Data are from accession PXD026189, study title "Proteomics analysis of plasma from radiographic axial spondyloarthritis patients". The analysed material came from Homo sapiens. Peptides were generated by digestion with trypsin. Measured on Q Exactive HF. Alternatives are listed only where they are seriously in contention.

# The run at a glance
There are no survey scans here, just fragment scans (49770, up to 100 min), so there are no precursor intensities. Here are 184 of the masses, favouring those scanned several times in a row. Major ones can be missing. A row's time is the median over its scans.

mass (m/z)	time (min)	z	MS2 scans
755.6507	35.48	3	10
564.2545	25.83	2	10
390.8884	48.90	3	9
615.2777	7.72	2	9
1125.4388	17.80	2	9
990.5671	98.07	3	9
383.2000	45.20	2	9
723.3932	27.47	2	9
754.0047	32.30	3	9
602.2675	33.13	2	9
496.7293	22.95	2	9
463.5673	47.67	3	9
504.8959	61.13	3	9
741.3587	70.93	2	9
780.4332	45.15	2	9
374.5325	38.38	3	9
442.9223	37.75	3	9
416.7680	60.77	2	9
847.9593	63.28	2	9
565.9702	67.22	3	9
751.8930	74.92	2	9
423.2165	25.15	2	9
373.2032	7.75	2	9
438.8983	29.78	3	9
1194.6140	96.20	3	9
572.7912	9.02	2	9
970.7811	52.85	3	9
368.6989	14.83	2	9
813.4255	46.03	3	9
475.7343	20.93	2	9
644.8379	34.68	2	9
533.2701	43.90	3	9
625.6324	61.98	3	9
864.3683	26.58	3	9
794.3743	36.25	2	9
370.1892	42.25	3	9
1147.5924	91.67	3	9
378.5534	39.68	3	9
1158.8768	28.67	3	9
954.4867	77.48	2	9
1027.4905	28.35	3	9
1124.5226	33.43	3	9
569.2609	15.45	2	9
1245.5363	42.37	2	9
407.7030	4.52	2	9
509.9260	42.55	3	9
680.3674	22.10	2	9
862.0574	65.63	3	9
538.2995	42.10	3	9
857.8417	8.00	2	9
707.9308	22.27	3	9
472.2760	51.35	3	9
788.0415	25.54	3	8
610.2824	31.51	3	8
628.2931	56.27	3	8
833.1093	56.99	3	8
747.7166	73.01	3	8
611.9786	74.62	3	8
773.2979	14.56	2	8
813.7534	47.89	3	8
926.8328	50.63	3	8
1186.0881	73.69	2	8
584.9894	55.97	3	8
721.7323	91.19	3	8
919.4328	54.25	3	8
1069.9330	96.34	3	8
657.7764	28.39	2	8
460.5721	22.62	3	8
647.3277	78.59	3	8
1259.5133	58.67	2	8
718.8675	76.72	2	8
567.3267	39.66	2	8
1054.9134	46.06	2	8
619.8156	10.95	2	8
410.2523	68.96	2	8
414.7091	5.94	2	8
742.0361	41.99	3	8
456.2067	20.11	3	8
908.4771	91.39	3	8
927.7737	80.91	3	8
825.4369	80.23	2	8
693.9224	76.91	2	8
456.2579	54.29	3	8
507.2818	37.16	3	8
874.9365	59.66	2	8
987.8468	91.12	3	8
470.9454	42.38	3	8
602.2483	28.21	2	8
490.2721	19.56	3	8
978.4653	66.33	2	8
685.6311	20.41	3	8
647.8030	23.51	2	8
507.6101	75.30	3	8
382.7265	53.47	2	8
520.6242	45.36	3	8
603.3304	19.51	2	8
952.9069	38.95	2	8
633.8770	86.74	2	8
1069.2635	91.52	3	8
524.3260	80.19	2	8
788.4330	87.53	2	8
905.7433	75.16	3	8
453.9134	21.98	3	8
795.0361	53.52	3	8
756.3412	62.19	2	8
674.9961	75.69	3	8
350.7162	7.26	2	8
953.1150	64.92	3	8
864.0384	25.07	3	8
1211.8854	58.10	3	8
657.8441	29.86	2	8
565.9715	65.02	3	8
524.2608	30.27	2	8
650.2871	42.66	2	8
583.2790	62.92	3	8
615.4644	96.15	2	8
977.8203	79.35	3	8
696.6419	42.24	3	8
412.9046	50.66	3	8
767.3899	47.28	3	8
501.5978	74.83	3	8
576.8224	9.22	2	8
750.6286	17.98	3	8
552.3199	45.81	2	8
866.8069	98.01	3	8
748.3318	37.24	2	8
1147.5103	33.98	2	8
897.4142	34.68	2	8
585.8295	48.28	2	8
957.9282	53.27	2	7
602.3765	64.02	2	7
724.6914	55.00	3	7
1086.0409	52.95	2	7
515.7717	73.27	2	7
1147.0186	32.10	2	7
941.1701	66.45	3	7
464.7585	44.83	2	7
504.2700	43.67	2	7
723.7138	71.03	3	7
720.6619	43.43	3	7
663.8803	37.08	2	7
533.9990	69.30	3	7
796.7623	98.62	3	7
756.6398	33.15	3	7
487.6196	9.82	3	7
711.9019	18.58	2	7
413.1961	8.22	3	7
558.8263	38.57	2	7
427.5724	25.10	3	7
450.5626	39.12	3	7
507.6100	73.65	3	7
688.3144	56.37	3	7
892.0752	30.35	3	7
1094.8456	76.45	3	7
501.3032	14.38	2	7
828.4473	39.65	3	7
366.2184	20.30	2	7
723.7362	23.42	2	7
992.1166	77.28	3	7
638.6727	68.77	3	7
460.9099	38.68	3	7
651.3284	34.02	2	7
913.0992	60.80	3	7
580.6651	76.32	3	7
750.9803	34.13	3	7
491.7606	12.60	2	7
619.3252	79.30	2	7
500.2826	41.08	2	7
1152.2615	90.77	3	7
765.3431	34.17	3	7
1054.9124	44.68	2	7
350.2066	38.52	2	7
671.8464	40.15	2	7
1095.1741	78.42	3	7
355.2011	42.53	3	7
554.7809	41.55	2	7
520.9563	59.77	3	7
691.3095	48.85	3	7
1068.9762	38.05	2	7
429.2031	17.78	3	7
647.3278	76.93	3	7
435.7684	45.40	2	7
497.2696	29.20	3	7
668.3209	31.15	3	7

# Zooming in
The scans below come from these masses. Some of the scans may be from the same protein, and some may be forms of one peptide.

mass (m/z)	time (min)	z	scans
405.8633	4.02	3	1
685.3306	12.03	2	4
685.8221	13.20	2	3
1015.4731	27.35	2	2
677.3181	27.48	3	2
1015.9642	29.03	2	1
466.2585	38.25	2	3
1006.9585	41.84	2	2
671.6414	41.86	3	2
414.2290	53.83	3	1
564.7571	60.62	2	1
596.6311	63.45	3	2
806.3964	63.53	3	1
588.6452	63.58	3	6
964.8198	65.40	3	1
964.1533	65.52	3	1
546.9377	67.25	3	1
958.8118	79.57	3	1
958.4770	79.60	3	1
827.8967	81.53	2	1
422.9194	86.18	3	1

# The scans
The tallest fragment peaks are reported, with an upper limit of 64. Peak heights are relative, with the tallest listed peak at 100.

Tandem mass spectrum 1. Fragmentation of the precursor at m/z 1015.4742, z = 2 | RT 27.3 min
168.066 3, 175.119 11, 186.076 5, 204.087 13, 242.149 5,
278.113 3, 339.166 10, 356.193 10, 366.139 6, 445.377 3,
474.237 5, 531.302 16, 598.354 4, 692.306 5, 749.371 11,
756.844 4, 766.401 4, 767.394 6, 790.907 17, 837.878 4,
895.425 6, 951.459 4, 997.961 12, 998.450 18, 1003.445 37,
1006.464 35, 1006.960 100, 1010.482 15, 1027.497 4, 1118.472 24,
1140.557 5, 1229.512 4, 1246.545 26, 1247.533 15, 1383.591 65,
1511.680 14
Ranking:
1) QLNYKHQDGSYSTFGER [confident]
Assigned peaks: parent-NH3 2+ at 1006.960, y12 at 1383.591, y9 at 1003.445, parent-H2O 2+ at 1006.464, y11 at 1246.545, y10 at 1118.472, b8-NH3 at 1010.482, y13 at 1511.680, y1 at 175.119, b3-NH3 at 339.166, b3 at 356.193, b6-NH3 at 767.394, b2 at 242.149, y12 2+ at 692.306, b6-H2O at 766.401, y11-NH3 at 1229.512, y14 2+ at 837.878, b8 at 1027.497, int NY at 278.113

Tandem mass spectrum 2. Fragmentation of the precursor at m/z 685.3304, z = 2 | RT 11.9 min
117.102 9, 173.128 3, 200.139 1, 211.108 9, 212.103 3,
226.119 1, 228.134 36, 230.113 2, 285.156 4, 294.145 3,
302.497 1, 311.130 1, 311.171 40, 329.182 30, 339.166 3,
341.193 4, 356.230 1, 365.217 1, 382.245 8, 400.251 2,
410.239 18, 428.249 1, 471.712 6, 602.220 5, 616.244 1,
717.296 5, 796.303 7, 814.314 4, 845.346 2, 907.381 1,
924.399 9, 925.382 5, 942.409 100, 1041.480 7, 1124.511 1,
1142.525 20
Ranking:
1) VQTVPQTC[+57.0215]DGHK [confident]
Assigned peaks: y8 at 942.409, b3-H2O at 311.171, b2 at 228.134, b3 at 329.182, y10 at 1142.525, b4-H2O at 410.239, y8-H2O at 924.399, b2-NH3 at 211.108, y9 at 1041.480, y8 2+ at 471.712, y6 at 717.296, int PQTC[+57.0215]D at 602.220, y8-NH3 at 925.382, y3 at 341.193, int QT-H2O at 212.103, y7 at 845.346, int QT at 230.113, a2 at 200.139, b4 at 428.249, y5 at 616.244, y10-H2O at 1124.511, int PQ at 226.119

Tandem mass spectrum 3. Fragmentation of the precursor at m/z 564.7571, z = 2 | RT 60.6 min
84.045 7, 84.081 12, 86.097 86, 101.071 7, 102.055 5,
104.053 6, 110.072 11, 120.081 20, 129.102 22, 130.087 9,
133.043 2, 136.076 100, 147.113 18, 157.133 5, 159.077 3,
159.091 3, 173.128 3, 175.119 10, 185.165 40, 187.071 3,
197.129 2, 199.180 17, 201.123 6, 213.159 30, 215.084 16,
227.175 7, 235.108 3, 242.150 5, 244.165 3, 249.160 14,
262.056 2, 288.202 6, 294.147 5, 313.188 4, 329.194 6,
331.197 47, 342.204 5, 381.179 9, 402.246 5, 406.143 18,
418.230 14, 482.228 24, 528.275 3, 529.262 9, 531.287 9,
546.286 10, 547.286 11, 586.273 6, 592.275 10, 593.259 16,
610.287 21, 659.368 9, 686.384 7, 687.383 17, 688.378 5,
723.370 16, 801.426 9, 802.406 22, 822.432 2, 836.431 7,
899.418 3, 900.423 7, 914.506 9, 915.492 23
Ranking:
1) C[+39.9949]VYLQTSM[+15.9949]K [leaning]
Assigned peaks: imm Y at 136.076, imm L/I at 86.097, y4 at 482.228, y1-H2O at 129.102, y5 at 610.287, b3 at 406.143, y1 at 147.113, a2 at 215.084, y6 at 723.370, y5-NH3 at 593.259, y4-CH4SO at 418.230, imm K-NH3 at 84.081, y5-CH4SO at 546.286, y5-H2O at 592.275, y1-NH3 at 130.087, y6-CH4SO at 659.368, y3 at 381.179, imm Q at 101.071, imm Q-NH3 at 84.045, imm M at 104.053, int LQ at 242.150, y2 at 294.147, y7-CH4SO at 822.432

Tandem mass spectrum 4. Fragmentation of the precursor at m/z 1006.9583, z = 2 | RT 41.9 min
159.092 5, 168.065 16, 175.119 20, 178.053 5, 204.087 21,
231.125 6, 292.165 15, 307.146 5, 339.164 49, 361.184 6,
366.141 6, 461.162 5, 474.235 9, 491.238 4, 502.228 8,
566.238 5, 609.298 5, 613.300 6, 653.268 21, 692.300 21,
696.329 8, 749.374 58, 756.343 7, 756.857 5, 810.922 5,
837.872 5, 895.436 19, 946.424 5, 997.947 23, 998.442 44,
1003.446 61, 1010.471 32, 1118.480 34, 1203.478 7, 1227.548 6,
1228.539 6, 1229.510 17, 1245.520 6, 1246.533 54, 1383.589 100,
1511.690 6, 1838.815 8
Relative to scan 1, the neutral mass is about 17.03 Da lighter. Shared peaks include scan 1's y1, y9, y10, y11, y12, y12 2+, y13 and y14 2+. Moved by the same mass: that scan's b3 to 339.164, b8 to 1010.471.
Ranking:
1) [-17.0265]-QLNYKHQDGSYSTFGER [confident]
Assigned peaks: y12 at 1383.589, y9 at 1003.446, b6-H2O at 749.374, y11 at 1246.533, b3 at 339.164, parent-NH3 2+ at 998.442, y10 at 1118.480, b8 at 1010.471, parent-H2O 2+ at 997.947, y12 2+ at 692.300, y1 at 175.119, b7 at 895.436, y11-NH3 at 1229.510, int YK at 292.165, a4 at 474.235, b4 at 502.228, b16 at 1838.815, y6 at 696.329, y13 2+ at 756.343, y3 at 361.184, y11-H2O at 1228.539, b5-NH3 at 613.300, y13 at 1511.690, y14 2+ at 837.872, y8 at 946.424, y5 at 609.298

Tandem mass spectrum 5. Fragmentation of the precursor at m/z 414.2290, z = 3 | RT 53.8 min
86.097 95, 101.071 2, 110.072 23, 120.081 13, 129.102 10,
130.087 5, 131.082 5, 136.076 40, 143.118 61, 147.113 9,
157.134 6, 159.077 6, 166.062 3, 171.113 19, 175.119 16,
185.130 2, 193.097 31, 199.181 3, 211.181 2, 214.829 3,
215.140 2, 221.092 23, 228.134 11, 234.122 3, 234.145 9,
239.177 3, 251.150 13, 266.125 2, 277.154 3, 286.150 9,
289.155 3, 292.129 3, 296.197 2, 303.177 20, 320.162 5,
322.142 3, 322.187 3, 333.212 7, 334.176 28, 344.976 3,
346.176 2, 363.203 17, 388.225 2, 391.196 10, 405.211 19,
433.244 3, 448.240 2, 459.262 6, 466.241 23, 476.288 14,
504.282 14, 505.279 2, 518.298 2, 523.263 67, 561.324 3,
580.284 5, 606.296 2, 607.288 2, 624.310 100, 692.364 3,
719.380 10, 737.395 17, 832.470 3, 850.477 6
Ranking:
1) AVGYLITGYQR [confident]
Assigned peaks: y5 at 624.310, imm L/I at 86.097, y4 at 523.263, a2 at 143.118, imm Y at 136.076, int GY-CO at 193.097, int GYL at 334.176, y3 at 466.241, int GY at 221.092, y2 at 303.177, b2 at 171.113, y6 at 737.395, a4 at 363.203, y1 at 175.119, b5 at 504.282, a5 at 476.288, b3 at 228.134, b4 at 391.196, y6-H2O at 719.380, y2-NH3 at 286.150, y7 at 850.477, int TG at 159.077, int VGY at 320.162, int TG-CO at 131.082, int YQ at 292.129, int YL at 277.154, y7-H2O at 832.470, int VGYL at 433.244, int TGY at 322.142, y5-NH3 at 607.288, y5-H2O at 606.296, imm Q at 101.071, int IT at 215.140

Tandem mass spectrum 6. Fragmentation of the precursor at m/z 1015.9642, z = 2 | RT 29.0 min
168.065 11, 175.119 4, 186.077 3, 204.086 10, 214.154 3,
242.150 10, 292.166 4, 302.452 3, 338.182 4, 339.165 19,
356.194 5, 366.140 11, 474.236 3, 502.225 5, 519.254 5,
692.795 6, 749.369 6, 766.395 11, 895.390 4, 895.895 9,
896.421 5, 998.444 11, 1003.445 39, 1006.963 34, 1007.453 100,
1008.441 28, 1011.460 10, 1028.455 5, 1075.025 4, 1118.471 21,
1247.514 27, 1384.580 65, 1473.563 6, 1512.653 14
Against scan 1, this peptide measures about 0.98 Da heavier. Recurring here: scan 1's b2, b3, y1, y9 and y10. Shifted by that mass, divided by the ion's charge: scan 1's y11 to 1247.514, y12 to 1384.580, y12 2+ to 692.795, y13 to 1512.653.
Ranking:
1) QLNYKHQ[+0.9840]DGSYSTFGER [confident]
Assigned peaks: parent-NH3 2+ at 1007.453, y12 at 1384.580, y9 at 1003.445, parent-H2O 2+ at 1006.963, y11 at 1247.514, y10 at 1118.471, b3-NH3 at 339.165, y13 at 1512.653, b6-H2O at 766.395, b8-NH3 at 1011.460, b2 at 242.150, y12 2+ at 692.795, b7-NH3 at 896.421, b3 at 356.194, y9 2+ at 502.225, b4 at 519.254, b3-H2O at 338.182, y15 2+ at 895.390, int YK at 292.166, y1 at 175.119, a2 at 214.154

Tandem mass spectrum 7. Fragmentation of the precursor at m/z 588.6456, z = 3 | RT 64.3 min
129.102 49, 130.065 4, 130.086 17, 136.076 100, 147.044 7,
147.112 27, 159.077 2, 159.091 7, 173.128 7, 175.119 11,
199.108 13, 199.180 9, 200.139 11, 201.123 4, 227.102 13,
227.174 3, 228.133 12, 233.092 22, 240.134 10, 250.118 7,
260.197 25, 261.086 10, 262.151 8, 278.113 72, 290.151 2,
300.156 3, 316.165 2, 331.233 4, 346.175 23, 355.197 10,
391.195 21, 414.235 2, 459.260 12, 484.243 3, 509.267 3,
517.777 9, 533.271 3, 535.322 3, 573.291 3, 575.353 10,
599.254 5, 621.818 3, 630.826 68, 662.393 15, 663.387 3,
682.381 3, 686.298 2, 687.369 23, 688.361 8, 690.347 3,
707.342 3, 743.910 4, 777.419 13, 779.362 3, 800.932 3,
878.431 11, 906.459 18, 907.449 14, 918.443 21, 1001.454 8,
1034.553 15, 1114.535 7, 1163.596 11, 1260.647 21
Ranking:
1) YNILPEKEDSPFALK [confident]
Assigned peaks: imm Y at 136.076, b2 at 278.113, y11 2+ at 630.826, y1-H2O at 129.102, y1 at 147.112, y2 at 260.197, y12 2+ at 687.369, y11 at 1260.647, b3 at 391.195, y8 at 906.459, y1-NH3 at 130.086, y6 at 662.393, y9 at 1034.553, int PE at 227.102, y7 at 777.419, int PE-CO at 199.108, int NI at 228.133, y10 at 1163.596, int NI-CO at 200.139, int PEK at 355.197, y5 at 575.353, b2-NH3 at 261.086, int IL-CO at 199.180, y9 2+ at 517.777, a2 at 250.118, y3 at 331.233, y13 2+ at 743.910, y14 2+ at 800.932, y9-NH3 2+ at 509.267, int IL at 227.174, y10-H2O 2+ at 573.291, int PEKE at 484.243, y11-H2O 2+ at 621.818, int PFA at 316.165, int PEKEDS at 686.298

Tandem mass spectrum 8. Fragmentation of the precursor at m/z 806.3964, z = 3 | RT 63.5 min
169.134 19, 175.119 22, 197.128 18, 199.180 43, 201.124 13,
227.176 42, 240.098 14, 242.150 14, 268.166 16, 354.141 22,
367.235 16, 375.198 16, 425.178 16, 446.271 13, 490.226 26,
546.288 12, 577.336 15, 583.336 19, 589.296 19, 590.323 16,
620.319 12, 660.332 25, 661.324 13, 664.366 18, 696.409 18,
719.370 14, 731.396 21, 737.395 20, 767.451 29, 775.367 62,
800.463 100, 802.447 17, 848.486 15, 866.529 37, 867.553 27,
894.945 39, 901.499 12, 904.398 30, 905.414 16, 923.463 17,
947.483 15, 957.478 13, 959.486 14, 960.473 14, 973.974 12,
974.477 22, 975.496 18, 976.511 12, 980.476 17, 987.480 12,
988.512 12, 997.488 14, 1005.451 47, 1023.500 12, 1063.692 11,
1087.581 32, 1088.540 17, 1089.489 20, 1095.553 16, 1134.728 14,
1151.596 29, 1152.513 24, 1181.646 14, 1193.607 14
Ranking:
1) Q[+0.9840]QNAQ[+0.9840]GGFSSTQDTVVALHALSR [doubtful]
2) Q[+0.9840]QNAQGGFSSTQDTVVALHALSR picked at isotope +1 [doubtful]
3) QQNAQ[+0.9840]GGFSSTQDTVVALHALSR picked at isotope +1 [doubtful]
4) QQN[+0.9840]AQ[+0.9840]GGFSSTQDTVVALHALSR [doubtful]
Assigned peaks for the first candidate: y8 at 866.529, y7 at 767.451, b3-H2O at 354.141, y1 at 175.119, y5 at 583.336, y6 at 696.409, y18 2+ at 923.463, b4-H2O at 425.178, y11 at 1181.646, b2-H2O at 240.098, y4 at 446.271, y20 2+ at 1023.500

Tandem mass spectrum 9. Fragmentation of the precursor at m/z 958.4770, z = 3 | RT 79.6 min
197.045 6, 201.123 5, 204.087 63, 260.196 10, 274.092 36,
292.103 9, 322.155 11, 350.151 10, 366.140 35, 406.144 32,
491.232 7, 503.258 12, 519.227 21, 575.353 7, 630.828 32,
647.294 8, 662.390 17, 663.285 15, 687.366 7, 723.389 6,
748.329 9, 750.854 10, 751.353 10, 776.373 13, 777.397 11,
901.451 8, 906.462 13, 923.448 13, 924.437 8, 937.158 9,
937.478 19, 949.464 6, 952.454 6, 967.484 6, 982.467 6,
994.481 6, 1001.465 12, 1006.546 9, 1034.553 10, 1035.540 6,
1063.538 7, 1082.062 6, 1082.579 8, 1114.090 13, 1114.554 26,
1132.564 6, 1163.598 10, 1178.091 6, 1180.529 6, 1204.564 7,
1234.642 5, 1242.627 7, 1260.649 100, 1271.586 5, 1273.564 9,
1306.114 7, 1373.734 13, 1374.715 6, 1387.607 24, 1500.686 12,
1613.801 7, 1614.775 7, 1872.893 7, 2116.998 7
Against scan 7, the neutral mass is about 1109.49 Da heavier. The peaks in common include that scan's y5, y6, y8, y9, y10, y11, y11 2+ and y12 2+. Shifted by that mass: that scan's b2 to 1387.607 (b11 here), b3 to 1500.686 (b12 here).
Ranking:
1) C[+39.9949]VYLQTSM[+15.9949]KYNILPEKEDSPFALK [leaning]
Assigned peaks: y11 at 1260.649, y11 2+ at 630.828, b3 at 406.144, b11 at 1387.607, b4 at 519.227, y6 at 662.390, y19 2+ at 1114.090, y12 at 1373.734, y8 at 906.462, b12 at 1500.686, y9 at 1034.553, y2 at 260.196, b12 2+ 13C at 751.353, y10 at 1163.598, b12 2+ at 750.854, b6 at 748.329, b10 at 1273.564, b5 at 647.294, b13 at 1613.801, a4 at 491.232, y11-H2O at 1242.627, y12 2+ at 687.366, y5 at 575.353, y18 2+ at 1063.538, y20 2+ at 1178.091, y21 2+ at 1234.642

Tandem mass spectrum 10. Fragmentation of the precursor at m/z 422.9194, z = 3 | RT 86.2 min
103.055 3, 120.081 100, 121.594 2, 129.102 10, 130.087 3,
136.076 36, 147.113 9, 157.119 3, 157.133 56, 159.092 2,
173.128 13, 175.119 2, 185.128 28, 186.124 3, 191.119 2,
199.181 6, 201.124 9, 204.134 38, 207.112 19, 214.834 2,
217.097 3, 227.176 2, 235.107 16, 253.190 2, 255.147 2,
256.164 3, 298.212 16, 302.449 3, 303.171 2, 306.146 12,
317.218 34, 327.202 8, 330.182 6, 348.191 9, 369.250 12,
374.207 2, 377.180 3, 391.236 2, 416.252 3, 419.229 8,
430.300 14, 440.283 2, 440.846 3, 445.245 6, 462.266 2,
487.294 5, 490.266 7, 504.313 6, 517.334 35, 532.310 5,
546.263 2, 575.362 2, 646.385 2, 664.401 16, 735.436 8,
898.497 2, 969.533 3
Ranking:
1) ALLAYAFSLLGK [confident]
Assigned peaks: imm F at 120.081, a2 at 157.133, y2 at 204.134, imm Y at 136.076, y5 at 517.334, y3 at 317.218, b2 at 185.128, int AY-CO at 207.112, int AY at 235.107, b3 at 298.212, y6 at 664.401, y4 at 430.300, int SL-CO at 173.128, b4 at 369.250, int AYA at 306.146, y1-H2O at 129.102, int SL at 201.124, y1 at 147.113, int LAY at 348.191, int LAYA at 419.229, y7 at 735.436, a5 at 504.313, int LL-CO at 199.181, b5 at 532.310, y9 at 969.533, y2-H2O at 186.124, y1-NH3 at 130.087, y8 at 898.497, y6-H2O at 646.385, int LL at 227.176

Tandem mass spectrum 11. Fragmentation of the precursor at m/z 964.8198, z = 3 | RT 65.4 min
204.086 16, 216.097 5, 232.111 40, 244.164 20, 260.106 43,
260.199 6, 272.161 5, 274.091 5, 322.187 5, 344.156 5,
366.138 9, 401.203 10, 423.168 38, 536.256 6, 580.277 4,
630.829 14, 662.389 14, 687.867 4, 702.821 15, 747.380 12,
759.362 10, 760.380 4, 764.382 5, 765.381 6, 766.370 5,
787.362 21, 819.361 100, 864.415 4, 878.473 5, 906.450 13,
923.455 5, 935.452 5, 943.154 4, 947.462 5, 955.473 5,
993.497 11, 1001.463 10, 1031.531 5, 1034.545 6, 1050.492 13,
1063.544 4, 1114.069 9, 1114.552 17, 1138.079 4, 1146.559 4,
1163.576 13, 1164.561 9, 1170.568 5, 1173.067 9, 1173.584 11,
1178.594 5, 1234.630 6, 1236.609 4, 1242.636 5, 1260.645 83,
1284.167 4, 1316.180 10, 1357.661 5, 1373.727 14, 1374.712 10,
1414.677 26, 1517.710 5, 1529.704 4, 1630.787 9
Ranking:
1) C[+57.0215]VYLQTSM[+15.9949]KYNILPEKEDSPFALK picked at isotope +2 [confident]
Assigned peaks: y11 at 1260.645, b2 at 260.106, a2 at 232.111, b3 at 423.168, b11 2+ at 702.821, y12 at 1373.727, y11 2+ at 630.829, y6 at 662.389, y10 at 1163.576, y8 at 906.450, y22 2+ at 1316.180, b12 2+ at 759.362, y19 2+ at 1114.069, b13 at 1630.787, b4 at 536.256, y21 2+ at 1234.630, y2 at 260.199, y9 at 1034.545, b12 at 1517.710, y11-H2O at 1242.636, y10-NH3 at 1146.559, b14 2+ at 864.415, y22-CH4SO 2+ at 1284.167, y18 2+ at 1063.544, y7-NH3 at 760.380

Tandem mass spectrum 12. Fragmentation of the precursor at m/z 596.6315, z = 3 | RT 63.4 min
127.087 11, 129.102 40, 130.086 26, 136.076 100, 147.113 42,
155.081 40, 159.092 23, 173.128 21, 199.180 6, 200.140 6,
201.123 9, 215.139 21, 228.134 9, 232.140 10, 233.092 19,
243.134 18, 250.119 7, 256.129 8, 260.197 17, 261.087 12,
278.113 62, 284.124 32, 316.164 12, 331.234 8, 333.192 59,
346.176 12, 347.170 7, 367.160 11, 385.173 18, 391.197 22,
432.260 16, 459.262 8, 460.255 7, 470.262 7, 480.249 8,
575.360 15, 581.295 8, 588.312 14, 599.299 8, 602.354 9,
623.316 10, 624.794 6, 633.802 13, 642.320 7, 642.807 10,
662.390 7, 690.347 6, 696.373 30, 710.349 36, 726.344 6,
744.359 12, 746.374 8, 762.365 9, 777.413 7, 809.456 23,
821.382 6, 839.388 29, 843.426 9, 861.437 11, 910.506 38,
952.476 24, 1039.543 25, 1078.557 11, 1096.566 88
Relative to scan 7, the neutral mass is about 23.96 Da heavier. The peaks in common include scan 7's b2, b3, y1, y2, y3, y5, y6 and y7. Moved by the same mass, divided by the ion's charge: scan 7's y11 2+ to 642.807.
Ranking:
1) YNILPEKEDSPFALK + an aluminium ion in place of three protons (+23.958 Da) (site open) [fairly confident]
Assigned peaks: imm Y at 136.076, b2 at 278.113, y1 at 147.113, y1-H2O at 129.102, y1-NH3 at 130.086, b3 at 391.197, y2 at 260.197, y5 at 575.360, y11-H2O 2+ at 633.802, int PFA at 316.164, b2-NH3 at 261.087, y11 2+ at 642.807, y3 at 331.234, y6 at 662.390, a2 at 250.119, y7 at 777.413, y12-H2O 2+ at 690.347

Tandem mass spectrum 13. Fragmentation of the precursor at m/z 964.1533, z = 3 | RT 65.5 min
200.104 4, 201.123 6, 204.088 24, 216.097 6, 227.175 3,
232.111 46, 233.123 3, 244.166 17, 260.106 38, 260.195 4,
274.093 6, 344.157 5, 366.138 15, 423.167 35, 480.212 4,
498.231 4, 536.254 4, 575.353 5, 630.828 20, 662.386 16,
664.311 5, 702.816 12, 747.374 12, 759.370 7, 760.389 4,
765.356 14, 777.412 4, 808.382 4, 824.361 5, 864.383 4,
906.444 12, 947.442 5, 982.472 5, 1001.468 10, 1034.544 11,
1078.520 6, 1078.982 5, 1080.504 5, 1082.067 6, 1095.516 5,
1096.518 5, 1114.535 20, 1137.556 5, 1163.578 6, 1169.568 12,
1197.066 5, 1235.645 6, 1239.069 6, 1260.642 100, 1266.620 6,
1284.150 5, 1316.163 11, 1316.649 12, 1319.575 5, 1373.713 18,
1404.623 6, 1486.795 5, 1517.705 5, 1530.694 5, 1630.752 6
Against scan 7, this peptide measures about 1126.52 Da heavier. Recurring here: scan 7's y5, y6, y7, y8, y9, y10, y11 and y11 2+. Shifted by that mass: scan 7's b2 to 1404.623 (b11 here), b3 to 1517.705 (b12 here).
Ranking:
1) C[+57.0215]VYLQTSM[+15.9949]KYNILPEKEDSPFALK [confident]
Assigned peaks: y11 at 1260.642, a2 at 232.111, b2 at 260.106, b3 at 423.167, y11 2+ at 630.828, y12 at 1373.713, y6 at 662.386, b6 at 765.356, y8 at 906.444, b11 2+ at 702.816, y20-NH3 2+ at 1169.568, y22 2+ at 1316.163, y9 at 1034.544, y10 at 1163.578, b11 at 1404.623, b12 at 1517.705, y13 at 1486.795, y5 at 575.353, b5 at 664.311, y2 at 260.195, y7-NH3 at 760.389, b4 at 536.254, y7 at 777.412, int IL at 227.175

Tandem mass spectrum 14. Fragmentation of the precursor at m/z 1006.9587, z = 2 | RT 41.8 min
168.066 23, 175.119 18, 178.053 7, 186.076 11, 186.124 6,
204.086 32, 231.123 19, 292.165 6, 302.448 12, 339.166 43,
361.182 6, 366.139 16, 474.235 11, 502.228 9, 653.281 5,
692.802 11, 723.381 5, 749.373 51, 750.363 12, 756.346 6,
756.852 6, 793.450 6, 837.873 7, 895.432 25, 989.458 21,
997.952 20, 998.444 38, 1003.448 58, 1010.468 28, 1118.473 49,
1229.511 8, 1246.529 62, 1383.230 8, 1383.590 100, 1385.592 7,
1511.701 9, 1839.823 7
Same precursor as scan 4 and at about the same time. Shared peaks include scan 4's y3, y9, y10, y11, y12, y13, y13 2+ and y14 2+.
Ranking:
1) [-17.0265]-QLNYKHQDGSYSTFGER [confident]
Assigned peaks: y12 at 1383.590, y11 at 1246.529, y9 at 1003.448, b6-H2O at 749.373, y10 at 1118.473, b3 at 339.166, parent-NH3 2+ at 998.444, b8 at 1010.468, b7 at 895.432, parent-H2O 2+ at 997.952, y1 at 175.119, b6-NH3 at 750.363, a4 at 474.235, b4 at 502.228, y13 at 1511.701, y11-NH3 at 1229.511, y14 2+ at 837.873, int YK at 292.165, y13 2+ 13C at 756.852, y13 2+ at 756.346, y3 at 361.182

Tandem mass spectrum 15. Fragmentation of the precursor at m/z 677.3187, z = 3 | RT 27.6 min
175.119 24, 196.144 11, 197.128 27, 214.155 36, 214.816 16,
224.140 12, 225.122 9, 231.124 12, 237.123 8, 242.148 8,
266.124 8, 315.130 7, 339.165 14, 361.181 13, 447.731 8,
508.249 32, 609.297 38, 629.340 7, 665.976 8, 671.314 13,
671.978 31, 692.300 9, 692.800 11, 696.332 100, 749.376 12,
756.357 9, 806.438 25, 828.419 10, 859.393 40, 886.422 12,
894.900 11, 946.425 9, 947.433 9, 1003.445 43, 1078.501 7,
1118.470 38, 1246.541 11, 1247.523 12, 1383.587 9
The same neutral mass as scan 1, in a different charge state and at about the same time. The peaks in common include scan 1's b2, y1, y9, y10, y11, y12 and y12 2+.
Ranking:
1) QLNYKHQDGSYSTFGER [confident]
Assigned peaks: y6 at 696.332, y9 at 1003.445, y7 at 859.393, y5 at 609.297, y10 at 1118.470, a2 at 214.155, y4 at 508.249, y1 at 175.119, b3-NH3 at 339.165, parent-H2O 3+ at 671.314, y3 at 361.181, b2-H2O at 224.140, y11 at 1246.541, y15 2+ at 894.900, y12 2+ 13C at 692.800, b2-NH3 at 225.122, y12 at 1383.587, y12 2+ at 692.300, y8 13C at 947.433, y8 at 946.425, b2 at 242.148, int HQ at 266.124, b7-H2O 2+ at 447.731, b5-H2O at 629.340

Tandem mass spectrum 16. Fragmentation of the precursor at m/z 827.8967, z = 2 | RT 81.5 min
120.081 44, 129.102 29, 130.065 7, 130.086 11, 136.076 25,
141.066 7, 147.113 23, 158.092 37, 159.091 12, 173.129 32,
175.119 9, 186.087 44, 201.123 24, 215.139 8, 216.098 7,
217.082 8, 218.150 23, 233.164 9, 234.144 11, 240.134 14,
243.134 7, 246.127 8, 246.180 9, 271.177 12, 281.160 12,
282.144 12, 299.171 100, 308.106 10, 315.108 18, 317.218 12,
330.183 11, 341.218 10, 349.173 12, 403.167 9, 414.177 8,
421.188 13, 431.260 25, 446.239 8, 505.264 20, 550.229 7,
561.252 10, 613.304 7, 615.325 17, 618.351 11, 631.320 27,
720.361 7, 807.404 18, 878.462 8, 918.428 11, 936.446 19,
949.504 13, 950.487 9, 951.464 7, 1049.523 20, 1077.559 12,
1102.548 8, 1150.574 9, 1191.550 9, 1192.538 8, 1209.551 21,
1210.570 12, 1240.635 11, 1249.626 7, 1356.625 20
Ranking:
1) NALFC[+57.0215]LESAW[+31.9898]NVAK [fairly confident]
Assigned peaks: b3 at 299.171, b2 at 186.087, imm F at 120.081, a2 at 158.092, y1-H2O at 129.102, y4 at 431.260, y2-NH3 at 201.123, y1 at 147.113, y2 at 218.150, y10 at 1209.551, y11 at 1356.625, y9 at 1049.523, y8 at 936.446, y7 at 807.404, int LFC[+57.0215] at 421.188, imm W at 159.091, a3 at 271.177, b3-NH3 at 282.144, y3 at 317.218, b3-H2O at 281.160, y1-NH3 at 130.086, y8-H2O at 918.428, int FC[+57.0215] at 308.106, int C[+57.0215]LE at 403.167, y10-H2O at 1191.550, int ES at 217.082, b4 at 446.239, int LE-CO at 215.139, y10-NH3 at 1192.538, int LE at 243.134, int FC[+57.0215]LE at 550.229, y6 at 720.361

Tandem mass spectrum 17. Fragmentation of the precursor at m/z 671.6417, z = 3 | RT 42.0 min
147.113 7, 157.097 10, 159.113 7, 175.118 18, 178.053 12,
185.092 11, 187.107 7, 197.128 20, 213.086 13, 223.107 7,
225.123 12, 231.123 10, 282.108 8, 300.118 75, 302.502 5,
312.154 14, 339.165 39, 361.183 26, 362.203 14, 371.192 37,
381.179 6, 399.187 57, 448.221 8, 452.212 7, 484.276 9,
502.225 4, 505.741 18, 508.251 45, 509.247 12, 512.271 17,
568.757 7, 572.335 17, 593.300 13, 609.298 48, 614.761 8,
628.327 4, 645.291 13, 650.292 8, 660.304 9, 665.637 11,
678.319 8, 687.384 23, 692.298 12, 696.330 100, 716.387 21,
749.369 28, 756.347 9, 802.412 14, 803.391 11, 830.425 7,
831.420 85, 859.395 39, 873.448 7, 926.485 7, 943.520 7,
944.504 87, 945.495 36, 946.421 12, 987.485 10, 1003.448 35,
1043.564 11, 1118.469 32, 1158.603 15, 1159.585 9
The same neutral mass as scan 14, in a different charge state and at about the same time. The peaks in common include scan 14's b3, b4, y1, y3, y9, y10 and y13 2+.
Ranking:
1) [-17.0265]-QLNYKHQDGSYSTFGER [confident]
Assigned peaks: y6 at 696.330, y5 at 609.298, y4 at 508.251, y7 at 859.395, b3 at 339.165, y9 at 1003.448, y10 at 1118.469, b6-H2O at 749.369, y3 at 361.183, a2 at 197.128, y1 at 175.118, b8 2+ at 505.741, y8 at 946.421, b2 at 225.123, y12 2+ at 692.298, int KHQD at 509.247, parent-H2O 3+ at 665.637, y13 2+ at 756.347, b7 2+ at 448.221, y11-H2O 2+ at 614.761, y6-H2O at 678.319, b11-H2O 2+ at 650.292, b10-H2O 2+ at 568.757, b4 at 502.225

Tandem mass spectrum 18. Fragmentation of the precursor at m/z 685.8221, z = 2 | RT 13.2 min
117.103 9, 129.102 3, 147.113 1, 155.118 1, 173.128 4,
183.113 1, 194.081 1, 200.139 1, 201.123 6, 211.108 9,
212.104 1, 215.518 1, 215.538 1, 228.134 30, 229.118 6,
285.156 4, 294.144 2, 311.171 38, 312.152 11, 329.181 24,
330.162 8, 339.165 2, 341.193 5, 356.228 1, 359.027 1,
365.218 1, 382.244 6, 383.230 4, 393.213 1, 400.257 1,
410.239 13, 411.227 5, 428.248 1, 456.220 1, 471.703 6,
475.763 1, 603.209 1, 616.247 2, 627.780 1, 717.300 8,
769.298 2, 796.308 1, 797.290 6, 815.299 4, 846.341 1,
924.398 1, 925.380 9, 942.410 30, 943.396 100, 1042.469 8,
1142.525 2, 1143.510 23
Relative to scan 2, this peptide measures about 0.98 Da heavier. Recurring here: that scan's b2, b3, b4, y3, y5 and y6. Shifted by that mass: scan 2's y7 to 846.341, y8 to 943.396, y9 to 1042.469, y10 to 1143.510.
Ranking:
1) VQTVPQ[+0.9840]TC[+57.0215]DGHK [confident]
Assigned peaks: y8 at 943.396, b3-H2O at 311.171, b2 at 228.134, b3 at 329.181, y10 at 1143.510, b4-H2O at 410.239, b3-NH3 at 312.152, y8-H2O at 925.380, b2-NH3 at 211.108, y6 at 717.300, y9 at 1042.469, int TV at 201.123, y3 at 341.193, b4-NH3 at 411.227, int TV-CO at 173.128, y1-H2O at 129.102, y5 at 616.247, b4 at 428.248, a2 at 200.139, int PQ[+0.9840]TC[+57.0215]D at 603.209, y7 at 846.341, y1 at 147.113, y11-NH3 2+ at 627.780, a4 at 400.257, int TV-H2O at 183.113, y4 at 456.220

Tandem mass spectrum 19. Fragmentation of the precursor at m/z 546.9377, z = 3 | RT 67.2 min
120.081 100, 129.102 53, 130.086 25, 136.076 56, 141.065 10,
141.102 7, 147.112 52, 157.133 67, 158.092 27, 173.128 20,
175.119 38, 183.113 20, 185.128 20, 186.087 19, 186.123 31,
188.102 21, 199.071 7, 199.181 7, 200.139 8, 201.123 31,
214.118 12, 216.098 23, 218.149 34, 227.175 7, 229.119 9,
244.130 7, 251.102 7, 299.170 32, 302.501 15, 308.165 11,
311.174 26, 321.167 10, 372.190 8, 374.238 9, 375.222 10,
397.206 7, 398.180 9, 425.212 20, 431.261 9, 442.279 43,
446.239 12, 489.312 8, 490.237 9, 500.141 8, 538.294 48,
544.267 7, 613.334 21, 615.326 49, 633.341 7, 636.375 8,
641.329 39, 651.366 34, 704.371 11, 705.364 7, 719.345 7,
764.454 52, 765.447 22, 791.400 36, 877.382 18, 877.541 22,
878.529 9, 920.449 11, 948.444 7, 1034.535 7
Against scan 16, this peptide measures about 15.99 Da lighter. Recurring here: that scan's b2, b3, b4, y1, y2 and y4. Moved by the same mass: that scan's y6 to 704.371, y7 to 791.400, y8 to 920.449.
Ranking:
1) NALFC[+57.0215]LESAW[+15.9949]NVAK [fairly confident]
Assigned peaks: imm F at 120.081, y1-H2O at 129.102, y1 at 147.112, y7 at 791.400, y2 at 218.149, b3 at 299.170, y2-NH3 at 201.123, a2 at 158.092, y1-NH3 at 130.086, b2 at 186.087, b4 at 446.239, y8 at 920.449, y6 at 704.371, y4 at 431.261, y2-H2O at 200.139, y5 at 633.341, b6 at 719.345

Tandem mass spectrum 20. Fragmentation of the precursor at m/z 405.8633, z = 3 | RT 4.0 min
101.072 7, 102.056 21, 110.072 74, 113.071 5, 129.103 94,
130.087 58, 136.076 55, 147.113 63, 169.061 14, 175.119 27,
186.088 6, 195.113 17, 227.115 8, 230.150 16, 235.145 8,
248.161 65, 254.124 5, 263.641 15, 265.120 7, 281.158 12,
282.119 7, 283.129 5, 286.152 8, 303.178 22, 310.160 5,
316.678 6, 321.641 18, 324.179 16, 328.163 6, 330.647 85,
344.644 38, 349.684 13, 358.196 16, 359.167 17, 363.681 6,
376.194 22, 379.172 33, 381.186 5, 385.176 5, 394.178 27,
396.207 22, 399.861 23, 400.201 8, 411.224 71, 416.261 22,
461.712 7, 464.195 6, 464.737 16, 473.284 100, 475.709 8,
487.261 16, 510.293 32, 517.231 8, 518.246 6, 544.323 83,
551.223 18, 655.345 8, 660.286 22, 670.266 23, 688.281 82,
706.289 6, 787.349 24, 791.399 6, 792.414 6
Ranking:
1) EGTHGSHVYTK [confident]
Assigned peaks: y1-H2O at 129.103, b7-H2O at 688.281, imm H at 110.072, y3 at 411.224, y2 at 248.161, y1 at 147.113, y1-NH3 at 130.087, imm Y at 136.076, b7-H2O 2+ at 344.644, y4 at 510.293, b8-H2O 2+ at 394.178, b8-H2O at 787.349, parent-H2O 3+ at 399.861, y7 2+ at 396.207, a1 at 102.056, b6-H2O at 551.223, y2-H2O at 230.150, y8 2+ at 464.737, y5 2+ at 324.179, b2-H2O at 169.061, int HVY at 400.201, b9-H2O 2+ at 475.709, int HGS at 282.119, int YT at 265.120, b7 at 706.289, b5-H2O at 464.195, y7 at 791.399, y8 3+ at 310.160, int GSHV at 381.186

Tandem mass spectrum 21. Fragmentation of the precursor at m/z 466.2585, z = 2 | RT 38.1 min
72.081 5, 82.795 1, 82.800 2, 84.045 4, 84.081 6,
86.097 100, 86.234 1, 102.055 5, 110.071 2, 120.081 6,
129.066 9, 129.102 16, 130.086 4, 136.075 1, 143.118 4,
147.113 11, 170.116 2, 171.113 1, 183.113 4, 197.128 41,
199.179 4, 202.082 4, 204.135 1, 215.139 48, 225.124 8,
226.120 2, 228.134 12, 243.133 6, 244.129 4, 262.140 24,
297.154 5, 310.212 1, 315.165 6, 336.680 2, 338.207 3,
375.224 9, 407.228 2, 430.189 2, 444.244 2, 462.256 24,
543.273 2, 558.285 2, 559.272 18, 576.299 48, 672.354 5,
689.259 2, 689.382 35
Ranking:
1) EILNSLDK [confident]
Assigned peaks: imm L/I at 86.097, a2 at 215.139, y5 at 576.299, y6 at 689.382, y4 at 462.256, y2 at 262.140, y5-NH3 at 559.272, y1-H2O at 129.102, int LN at 228.134, y1 at 147.113, y3 at 375.224, b2-H2O at 225.124, b2 at 243.133, int LNS at 315.165, imm K-NH3 at 84.081, y6-NH3 at 672.354, a1 at 102.055, int LNS-H2O at 297.154, y2-H2O at 244.129, y1-NH3 at 130.086, imm E-H2O at 84.045, int NS at 202.082, b3-H2O at 338.207, y5-H2O at 558.285, y4-H2O at 444.244, y6-NH3 2+ at 336.680

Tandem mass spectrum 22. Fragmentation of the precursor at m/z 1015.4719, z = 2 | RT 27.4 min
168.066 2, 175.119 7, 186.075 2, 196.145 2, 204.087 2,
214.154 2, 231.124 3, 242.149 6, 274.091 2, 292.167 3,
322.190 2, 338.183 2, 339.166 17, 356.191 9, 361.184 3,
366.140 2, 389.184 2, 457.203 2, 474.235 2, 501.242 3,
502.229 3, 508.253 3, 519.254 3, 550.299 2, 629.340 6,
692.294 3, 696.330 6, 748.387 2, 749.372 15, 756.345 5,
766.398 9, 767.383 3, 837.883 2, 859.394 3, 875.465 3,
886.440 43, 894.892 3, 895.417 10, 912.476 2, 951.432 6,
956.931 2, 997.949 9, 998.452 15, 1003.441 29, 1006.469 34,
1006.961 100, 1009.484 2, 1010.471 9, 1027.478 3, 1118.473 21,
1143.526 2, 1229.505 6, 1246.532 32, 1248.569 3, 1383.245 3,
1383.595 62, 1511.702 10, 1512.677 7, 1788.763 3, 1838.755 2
The same precursor as scan 1 and at about the same time. The peaks in common include that scan's y1, y9, y10, y11, y12, y12 2+, y13 and y14 2+.
Ranking:
1) QLNYKHQDGSYSTFGER [confident]
Assigned peaks: parent-NH3 2+ at 1006.961, y12 at 1383.595, parent-H2O 2+ at 1006.469, y11 at 1246.532, y9 at 1003.441, y10 at 1118.473, b3-NH3 at 339.166, y13 at 1511.702, b6-H2O at 766.398, b3 at 356.191, b8-NH3 at 1010.471, y1 at 175.119, b5-H2O at 629.340, y11-NH3 at 1229.505, b2 at 242.149, y16 2+ at 951.432, y6 at 696.330, y13 2+ at 756.345, int YK at 292.167, y9 2+ at 502.229, b6-NH3 at 767.383, b4-H2O at 501.242, y15 2+ at 894.892, y12 2+ at 692.294, y7 at 859.394, y4 at 508.253, y3 at 361.184, y15 at 1788.763, b4 at 519.254, b8 at 1027.478, b3-H2O at 338.183, a2 at 214.154, y14 2+ at 837.883, b7 at 912.476, b8-H2O at 1009.484

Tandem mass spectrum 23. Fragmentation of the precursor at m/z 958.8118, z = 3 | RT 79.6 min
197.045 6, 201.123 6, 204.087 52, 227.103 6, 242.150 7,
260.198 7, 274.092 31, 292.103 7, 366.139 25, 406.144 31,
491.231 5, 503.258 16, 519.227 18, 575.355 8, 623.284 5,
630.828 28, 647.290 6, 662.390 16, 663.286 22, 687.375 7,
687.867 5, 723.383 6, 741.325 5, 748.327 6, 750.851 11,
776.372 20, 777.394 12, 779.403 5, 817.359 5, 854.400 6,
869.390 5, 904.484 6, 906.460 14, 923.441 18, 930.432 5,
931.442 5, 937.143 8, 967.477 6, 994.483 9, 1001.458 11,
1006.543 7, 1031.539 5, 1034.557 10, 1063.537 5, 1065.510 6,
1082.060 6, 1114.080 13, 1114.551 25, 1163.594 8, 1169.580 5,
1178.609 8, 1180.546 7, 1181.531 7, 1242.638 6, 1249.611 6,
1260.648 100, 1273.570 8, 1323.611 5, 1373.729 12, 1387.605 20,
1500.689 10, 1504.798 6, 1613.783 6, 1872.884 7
Relative to scan 13, the neutral mass is about 16.02 Da lighter. Shared peaks include scan 13's y5, y6, y8, y9, y10, y11, y11 2+ and y12.
Ranking:
1) C[+57.0215]VYLQTSMKYNILPEKEDSPFALK [fairly confident]
Assigned peaks: y11 at 1260.648, y11 2+ at 630.828, y6 at 662.390, y8 at 906.460, y12 at 1373.729, y9 at 1034.557, y5 at 575.355, y10 at 1163.594, y12 2+ at 687.375, y2 at 260.198, b5-NH3 at 647.290, y11-H2O at 1242.638, b6-NH3 at 748.327

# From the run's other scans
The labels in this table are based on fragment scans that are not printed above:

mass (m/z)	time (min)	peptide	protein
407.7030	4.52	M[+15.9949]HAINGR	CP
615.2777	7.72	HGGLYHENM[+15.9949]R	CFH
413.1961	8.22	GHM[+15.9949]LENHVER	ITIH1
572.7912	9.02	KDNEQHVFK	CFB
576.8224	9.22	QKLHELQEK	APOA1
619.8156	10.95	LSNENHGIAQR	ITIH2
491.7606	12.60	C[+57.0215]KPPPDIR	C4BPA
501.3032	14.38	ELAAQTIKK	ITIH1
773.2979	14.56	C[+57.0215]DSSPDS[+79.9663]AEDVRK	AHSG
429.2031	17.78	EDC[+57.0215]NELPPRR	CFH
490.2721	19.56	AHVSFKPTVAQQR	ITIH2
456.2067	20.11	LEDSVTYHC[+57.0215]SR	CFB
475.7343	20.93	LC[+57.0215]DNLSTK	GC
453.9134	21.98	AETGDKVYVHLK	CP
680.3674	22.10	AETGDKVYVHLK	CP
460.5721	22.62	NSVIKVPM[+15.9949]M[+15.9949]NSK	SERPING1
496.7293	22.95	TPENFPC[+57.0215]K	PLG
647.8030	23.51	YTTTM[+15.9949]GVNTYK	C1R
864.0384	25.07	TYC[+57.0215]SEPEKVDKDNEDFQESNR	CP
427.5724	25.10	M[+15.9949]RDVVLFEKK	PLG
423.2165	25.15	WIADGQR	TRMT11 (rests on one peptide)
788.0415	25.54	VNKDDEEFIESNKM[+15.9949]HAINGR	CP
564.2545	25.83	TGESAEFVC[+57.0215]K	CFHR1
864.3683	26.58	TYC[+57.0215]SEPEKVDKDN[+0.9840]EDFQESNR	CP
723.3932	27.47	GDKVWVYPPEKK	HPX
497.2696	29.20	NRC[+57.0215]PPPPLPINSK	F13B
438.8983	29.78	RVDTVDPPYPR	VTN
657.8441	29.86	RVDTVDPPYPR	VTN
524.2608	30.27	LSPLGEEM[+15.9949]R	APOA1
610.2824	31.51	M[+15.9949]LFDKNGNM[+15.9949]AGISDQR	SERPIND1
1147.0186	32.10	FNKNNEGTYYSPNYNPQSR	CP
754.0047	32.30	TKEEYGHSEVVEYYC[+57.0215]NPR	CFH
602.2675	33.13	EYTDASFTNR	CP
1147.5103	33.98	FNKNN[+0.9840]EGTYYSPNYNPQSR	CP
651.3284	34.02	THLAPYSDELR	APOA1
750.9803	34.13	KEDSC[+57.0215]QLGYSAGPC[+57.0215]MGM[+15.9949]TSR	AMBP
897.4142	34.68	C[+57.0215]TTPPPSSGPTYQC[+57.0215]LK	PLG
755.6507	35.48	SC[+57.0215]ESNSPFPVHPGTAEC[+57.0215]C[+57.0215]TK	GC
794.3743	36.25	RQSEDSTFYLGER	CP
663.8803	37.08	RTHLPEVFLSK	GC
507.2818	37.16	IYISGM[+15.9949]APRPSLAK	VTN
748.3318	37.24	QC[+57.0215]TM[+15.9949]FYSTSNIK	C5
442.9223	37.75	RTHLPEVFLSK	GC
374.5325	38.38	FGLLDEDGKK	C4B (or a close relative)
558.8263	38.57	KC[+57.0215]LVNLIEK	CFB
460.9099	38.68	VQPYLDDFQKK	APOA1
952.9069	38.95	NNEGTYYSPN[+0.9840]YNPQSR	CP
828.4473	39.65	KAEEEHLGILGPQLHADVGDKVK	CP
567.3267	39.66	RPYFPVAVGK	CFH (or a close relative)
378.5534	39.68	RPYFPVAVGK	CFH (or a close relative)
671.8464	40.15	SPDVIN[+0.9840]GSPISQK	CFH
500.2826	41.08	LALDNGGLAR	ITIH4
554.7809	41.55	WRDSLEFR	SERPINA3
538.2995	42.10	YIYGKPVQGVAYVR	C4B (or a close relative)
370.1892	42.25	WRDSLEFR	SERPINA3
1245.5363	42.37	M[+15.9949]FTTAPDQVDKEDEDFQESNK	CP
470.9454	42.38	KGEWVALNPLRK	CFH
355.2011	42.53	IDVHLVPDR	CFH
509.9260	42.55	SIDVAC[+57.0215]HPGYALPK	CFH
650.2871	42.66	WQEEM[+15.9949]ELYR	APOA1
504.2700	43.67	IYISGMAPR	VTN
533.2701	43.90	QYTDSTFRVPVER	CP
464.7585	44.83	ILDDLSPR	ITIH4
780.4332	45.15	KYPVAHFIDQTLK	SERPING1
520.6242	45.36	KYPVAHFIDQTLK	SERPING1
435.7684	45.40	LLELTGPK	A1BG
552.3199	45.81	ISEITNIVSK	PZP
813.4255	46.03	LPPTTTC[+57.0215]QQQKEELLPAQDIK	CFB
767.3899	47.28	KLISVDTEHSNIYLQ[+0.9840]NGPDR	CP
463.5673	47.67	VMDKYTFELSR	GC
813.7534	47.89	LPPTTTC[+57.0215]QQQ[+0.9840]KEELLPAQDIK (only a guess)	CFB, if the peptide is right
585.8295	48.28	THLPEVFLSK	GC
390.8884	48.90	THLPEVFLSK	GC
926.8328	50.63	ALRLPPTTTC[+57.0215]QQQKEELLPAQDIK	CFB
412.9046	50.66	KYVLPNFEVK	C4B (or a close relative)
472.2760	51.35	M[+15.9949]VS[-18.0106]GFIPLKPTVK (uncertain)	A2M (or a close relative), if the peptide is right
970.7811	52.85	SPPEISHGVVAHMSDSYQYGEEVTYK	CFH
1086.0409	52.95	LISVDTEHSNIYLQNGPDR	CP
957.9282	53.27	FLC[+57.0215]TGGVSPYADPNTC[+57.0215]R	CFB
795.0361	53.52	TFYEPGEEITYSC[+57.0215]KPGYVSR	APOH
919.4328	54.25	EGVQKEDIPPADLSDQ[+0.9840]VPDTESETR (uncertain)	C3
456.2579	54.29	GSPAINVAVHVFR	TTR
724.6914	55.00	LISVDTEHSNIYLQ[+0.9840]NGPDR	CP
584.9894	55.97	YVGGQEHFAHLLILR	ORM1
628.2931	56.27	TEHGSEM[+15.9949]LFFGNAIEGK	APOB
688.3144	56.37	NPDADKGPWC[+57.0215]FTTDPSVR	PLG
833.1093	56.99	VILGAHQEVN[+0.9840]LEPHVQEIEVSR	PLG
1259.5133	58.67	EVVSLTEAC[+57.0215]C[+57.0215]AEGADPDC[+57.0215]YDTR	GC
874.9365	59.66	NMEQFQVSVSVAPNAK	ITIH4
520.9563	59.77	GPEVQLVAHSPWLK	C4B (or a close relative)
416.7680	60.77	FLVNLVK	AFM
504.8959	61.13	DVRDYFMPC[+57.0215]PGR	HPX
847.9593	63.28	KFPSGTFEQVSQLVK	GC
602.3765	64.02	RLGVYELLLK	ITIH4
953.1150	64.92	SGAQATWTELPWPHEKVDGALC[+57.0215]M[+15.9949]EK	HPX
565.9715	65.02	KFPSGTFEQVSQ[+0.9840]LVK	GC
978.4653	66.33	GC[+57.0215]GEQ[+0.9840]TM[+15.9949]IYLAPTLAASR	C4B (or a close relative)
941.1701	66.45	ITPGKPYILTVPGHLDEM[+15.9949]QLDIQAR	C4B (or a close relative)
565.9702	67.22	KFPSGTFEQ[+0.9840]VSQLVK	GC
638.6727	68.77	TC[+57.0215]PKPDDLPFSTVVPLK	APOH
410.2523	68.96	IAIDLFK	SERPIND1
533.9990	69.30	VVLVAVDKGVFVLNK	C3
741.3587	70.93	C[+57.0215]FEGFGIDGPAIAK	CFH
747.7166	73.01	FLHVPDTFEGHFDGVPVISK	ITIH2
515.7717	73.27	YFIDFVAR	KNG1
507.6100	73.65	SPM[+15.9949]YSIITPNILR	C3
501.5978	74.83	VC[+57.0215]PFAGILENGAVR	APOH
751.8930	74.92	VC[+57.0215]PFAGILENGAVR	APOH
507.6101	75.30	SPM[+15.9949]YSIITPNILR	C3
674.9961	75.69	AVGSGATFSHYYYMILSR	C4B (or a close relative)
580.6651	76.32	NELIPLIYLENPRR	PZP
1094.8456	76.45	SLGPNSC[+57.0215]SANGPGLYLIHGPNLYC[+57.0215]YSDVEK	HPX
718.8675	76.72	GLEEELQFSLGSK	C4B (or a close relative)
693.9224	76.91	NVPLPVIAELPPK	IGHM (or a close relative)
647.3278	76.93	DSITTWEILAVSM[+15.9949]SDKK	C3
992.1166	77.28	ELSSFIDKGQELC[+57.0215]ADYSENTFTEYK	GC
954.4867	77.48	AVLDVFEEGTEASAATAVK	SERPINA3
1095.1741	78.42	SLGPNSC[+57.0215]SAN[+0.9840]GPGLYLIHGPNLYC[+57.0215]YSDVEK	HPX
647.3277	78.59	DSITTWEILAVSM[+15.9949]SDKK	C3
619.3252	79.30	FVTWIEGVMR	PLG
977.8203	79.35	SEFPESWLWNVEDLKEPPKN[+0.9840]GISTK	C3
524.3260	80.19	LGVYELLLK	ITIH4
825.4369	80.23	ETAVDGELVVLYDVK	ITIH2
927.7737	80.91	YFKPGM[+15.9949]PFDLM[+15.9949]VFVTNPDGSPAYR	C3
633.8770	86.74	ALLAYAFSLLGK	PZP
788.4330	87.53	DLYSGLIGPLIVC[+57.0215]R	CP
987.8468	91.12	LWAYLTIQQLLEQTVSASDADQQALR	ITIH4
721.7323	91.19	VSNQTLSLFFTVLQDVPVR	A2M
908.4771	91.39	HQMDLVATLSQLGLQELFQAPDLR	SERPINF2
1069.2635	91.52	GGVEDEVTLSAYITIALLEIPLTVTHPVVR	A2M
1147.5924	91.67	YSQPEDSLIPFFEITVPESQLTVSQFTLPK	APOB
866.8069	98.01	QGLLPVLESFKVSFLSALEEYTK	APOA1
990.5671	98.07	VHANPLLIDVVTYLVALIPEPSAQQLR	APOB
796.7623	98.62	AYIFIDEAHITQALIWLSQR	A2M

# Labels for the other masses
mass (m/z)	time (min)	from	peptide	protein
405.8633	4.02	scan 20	EGTHGSHVYTK	PZP
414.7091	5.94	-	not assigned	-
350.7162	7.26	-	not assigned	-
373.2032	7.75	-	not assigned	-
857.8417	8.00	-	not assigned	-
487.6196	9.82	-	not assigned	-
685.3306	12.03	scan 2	VQTVPQTC[+57.0215]DGHK	PZP
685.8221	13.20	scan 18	VQTVPQ[+0.9840]TC[+57.0215]DGHK	PZP
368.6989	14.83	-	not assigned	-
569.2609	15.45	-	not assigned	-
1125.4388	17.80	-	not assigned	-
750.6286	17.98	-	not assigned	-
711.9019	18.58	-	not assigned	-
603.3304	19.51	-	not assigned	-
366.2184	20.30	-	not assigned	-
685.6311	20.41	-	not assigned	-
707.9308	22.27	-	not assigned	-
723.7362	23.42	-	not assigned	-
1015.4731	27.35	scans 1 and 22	QLNYKHQDGSYSTFGER	PZP
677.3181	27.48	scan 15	QLNYKHQDGSYSTFGER	PZP
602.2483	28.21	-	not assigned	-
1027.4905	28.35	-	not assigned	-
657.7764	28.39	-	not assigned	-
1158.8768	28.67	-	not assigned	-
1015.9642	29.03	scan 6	QLNYKHQ[+0.9840]DGSYSTFGER	PZP
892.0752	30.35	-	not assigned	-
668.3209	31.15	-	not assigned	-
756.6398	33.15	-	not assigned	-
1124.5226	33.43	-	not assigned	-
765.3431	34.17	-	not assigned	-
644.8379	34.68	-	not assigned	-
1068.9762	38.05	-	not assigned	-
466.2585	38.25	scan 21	EILNSLDK	PZP
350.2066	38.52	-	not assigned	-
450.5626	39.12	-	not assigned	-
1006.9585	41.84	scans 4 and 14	[-17.0265]-QLNYKHQDGSYSTFGER	PZP
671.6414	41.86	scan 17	[-17.0265]-QLNYKHQDGSYSTFGER	PZP
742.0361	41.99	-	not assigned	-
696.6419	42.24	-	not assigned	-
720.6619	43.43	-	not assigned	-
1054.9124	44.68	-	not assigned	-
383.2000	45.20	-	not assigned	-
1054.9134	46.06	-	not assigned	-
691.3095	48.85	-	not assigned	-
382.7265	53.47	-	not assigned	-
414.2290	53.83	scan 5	AVGYLITGYQR	PZP
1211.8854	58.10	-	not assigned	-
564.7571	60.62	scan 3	C[+39.9949]VYLQTSM[+15.9949]K (uncertain)	PZP, if the peptide is right
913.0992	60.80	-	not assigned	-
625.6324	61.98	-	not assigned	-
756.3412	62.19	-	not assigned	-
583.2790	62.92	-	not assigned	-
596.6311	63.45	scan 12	YNILPEKEDSPFALK and an aluminium ion in place of three protons (+23.958 Da), position not fixed by the fragments	PZP
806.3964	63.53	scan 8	Q[+0.9840]QNAQ[+0.9840]GGFSSTQDTVVALHALSR (only a guess)	PZP, if the peptide is right
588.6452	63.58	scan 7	YNILPEKEDSPFALK	PZP
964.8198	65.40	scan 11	C[+57.0215]VYLQTSM[+15.9949]KYNILPEKEDSPFALK picked at isotope +2	PZP
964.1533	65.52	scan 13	C[+57.0215]VYLQTSM[+15.9949]KYNILPEKEDSPFALK	PZP
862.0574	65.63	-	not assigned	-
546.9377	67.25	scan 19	NALFC[+57.0215]LESAW[+15.9949]NVAK	PZP
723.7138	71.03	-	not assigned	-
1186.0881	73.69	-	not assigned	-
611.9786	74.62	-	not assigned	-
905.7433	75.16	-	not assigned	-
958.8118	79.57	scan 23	C[+57.0215]VYLQTSMKYNILPEKEDSPFALK	PZP
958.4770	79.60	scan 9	C[+39.9949]VYLQTSM[+15.9949]KYNILPEKEDSPFALK (uncertain)	PZP, if the peptide is right
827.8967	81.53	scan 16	NALFC[+57.0215]LESAW[+31.9898]NVAK	PZP
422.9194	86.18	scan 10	ALLAYAFSLLGK	PZP
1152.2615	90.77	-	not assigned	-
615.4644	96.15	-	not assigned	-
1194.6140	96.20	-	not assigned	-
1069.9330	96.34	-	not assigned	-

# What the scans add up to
- Scans 1, 2, 4, 5, 6, 7, 10, 11, 12, 13, 14, 15, 16, 17, 18, 19, 20, 21, 22 and 23: 9 peptides of Pregnancy zone protein (PZP, P20742). These scans cover residues 1010-1037, 1129-1165, 1171-1178 and 1327-1362 of its 1482 residues. Scans 3, 8 and 9 may belong here too.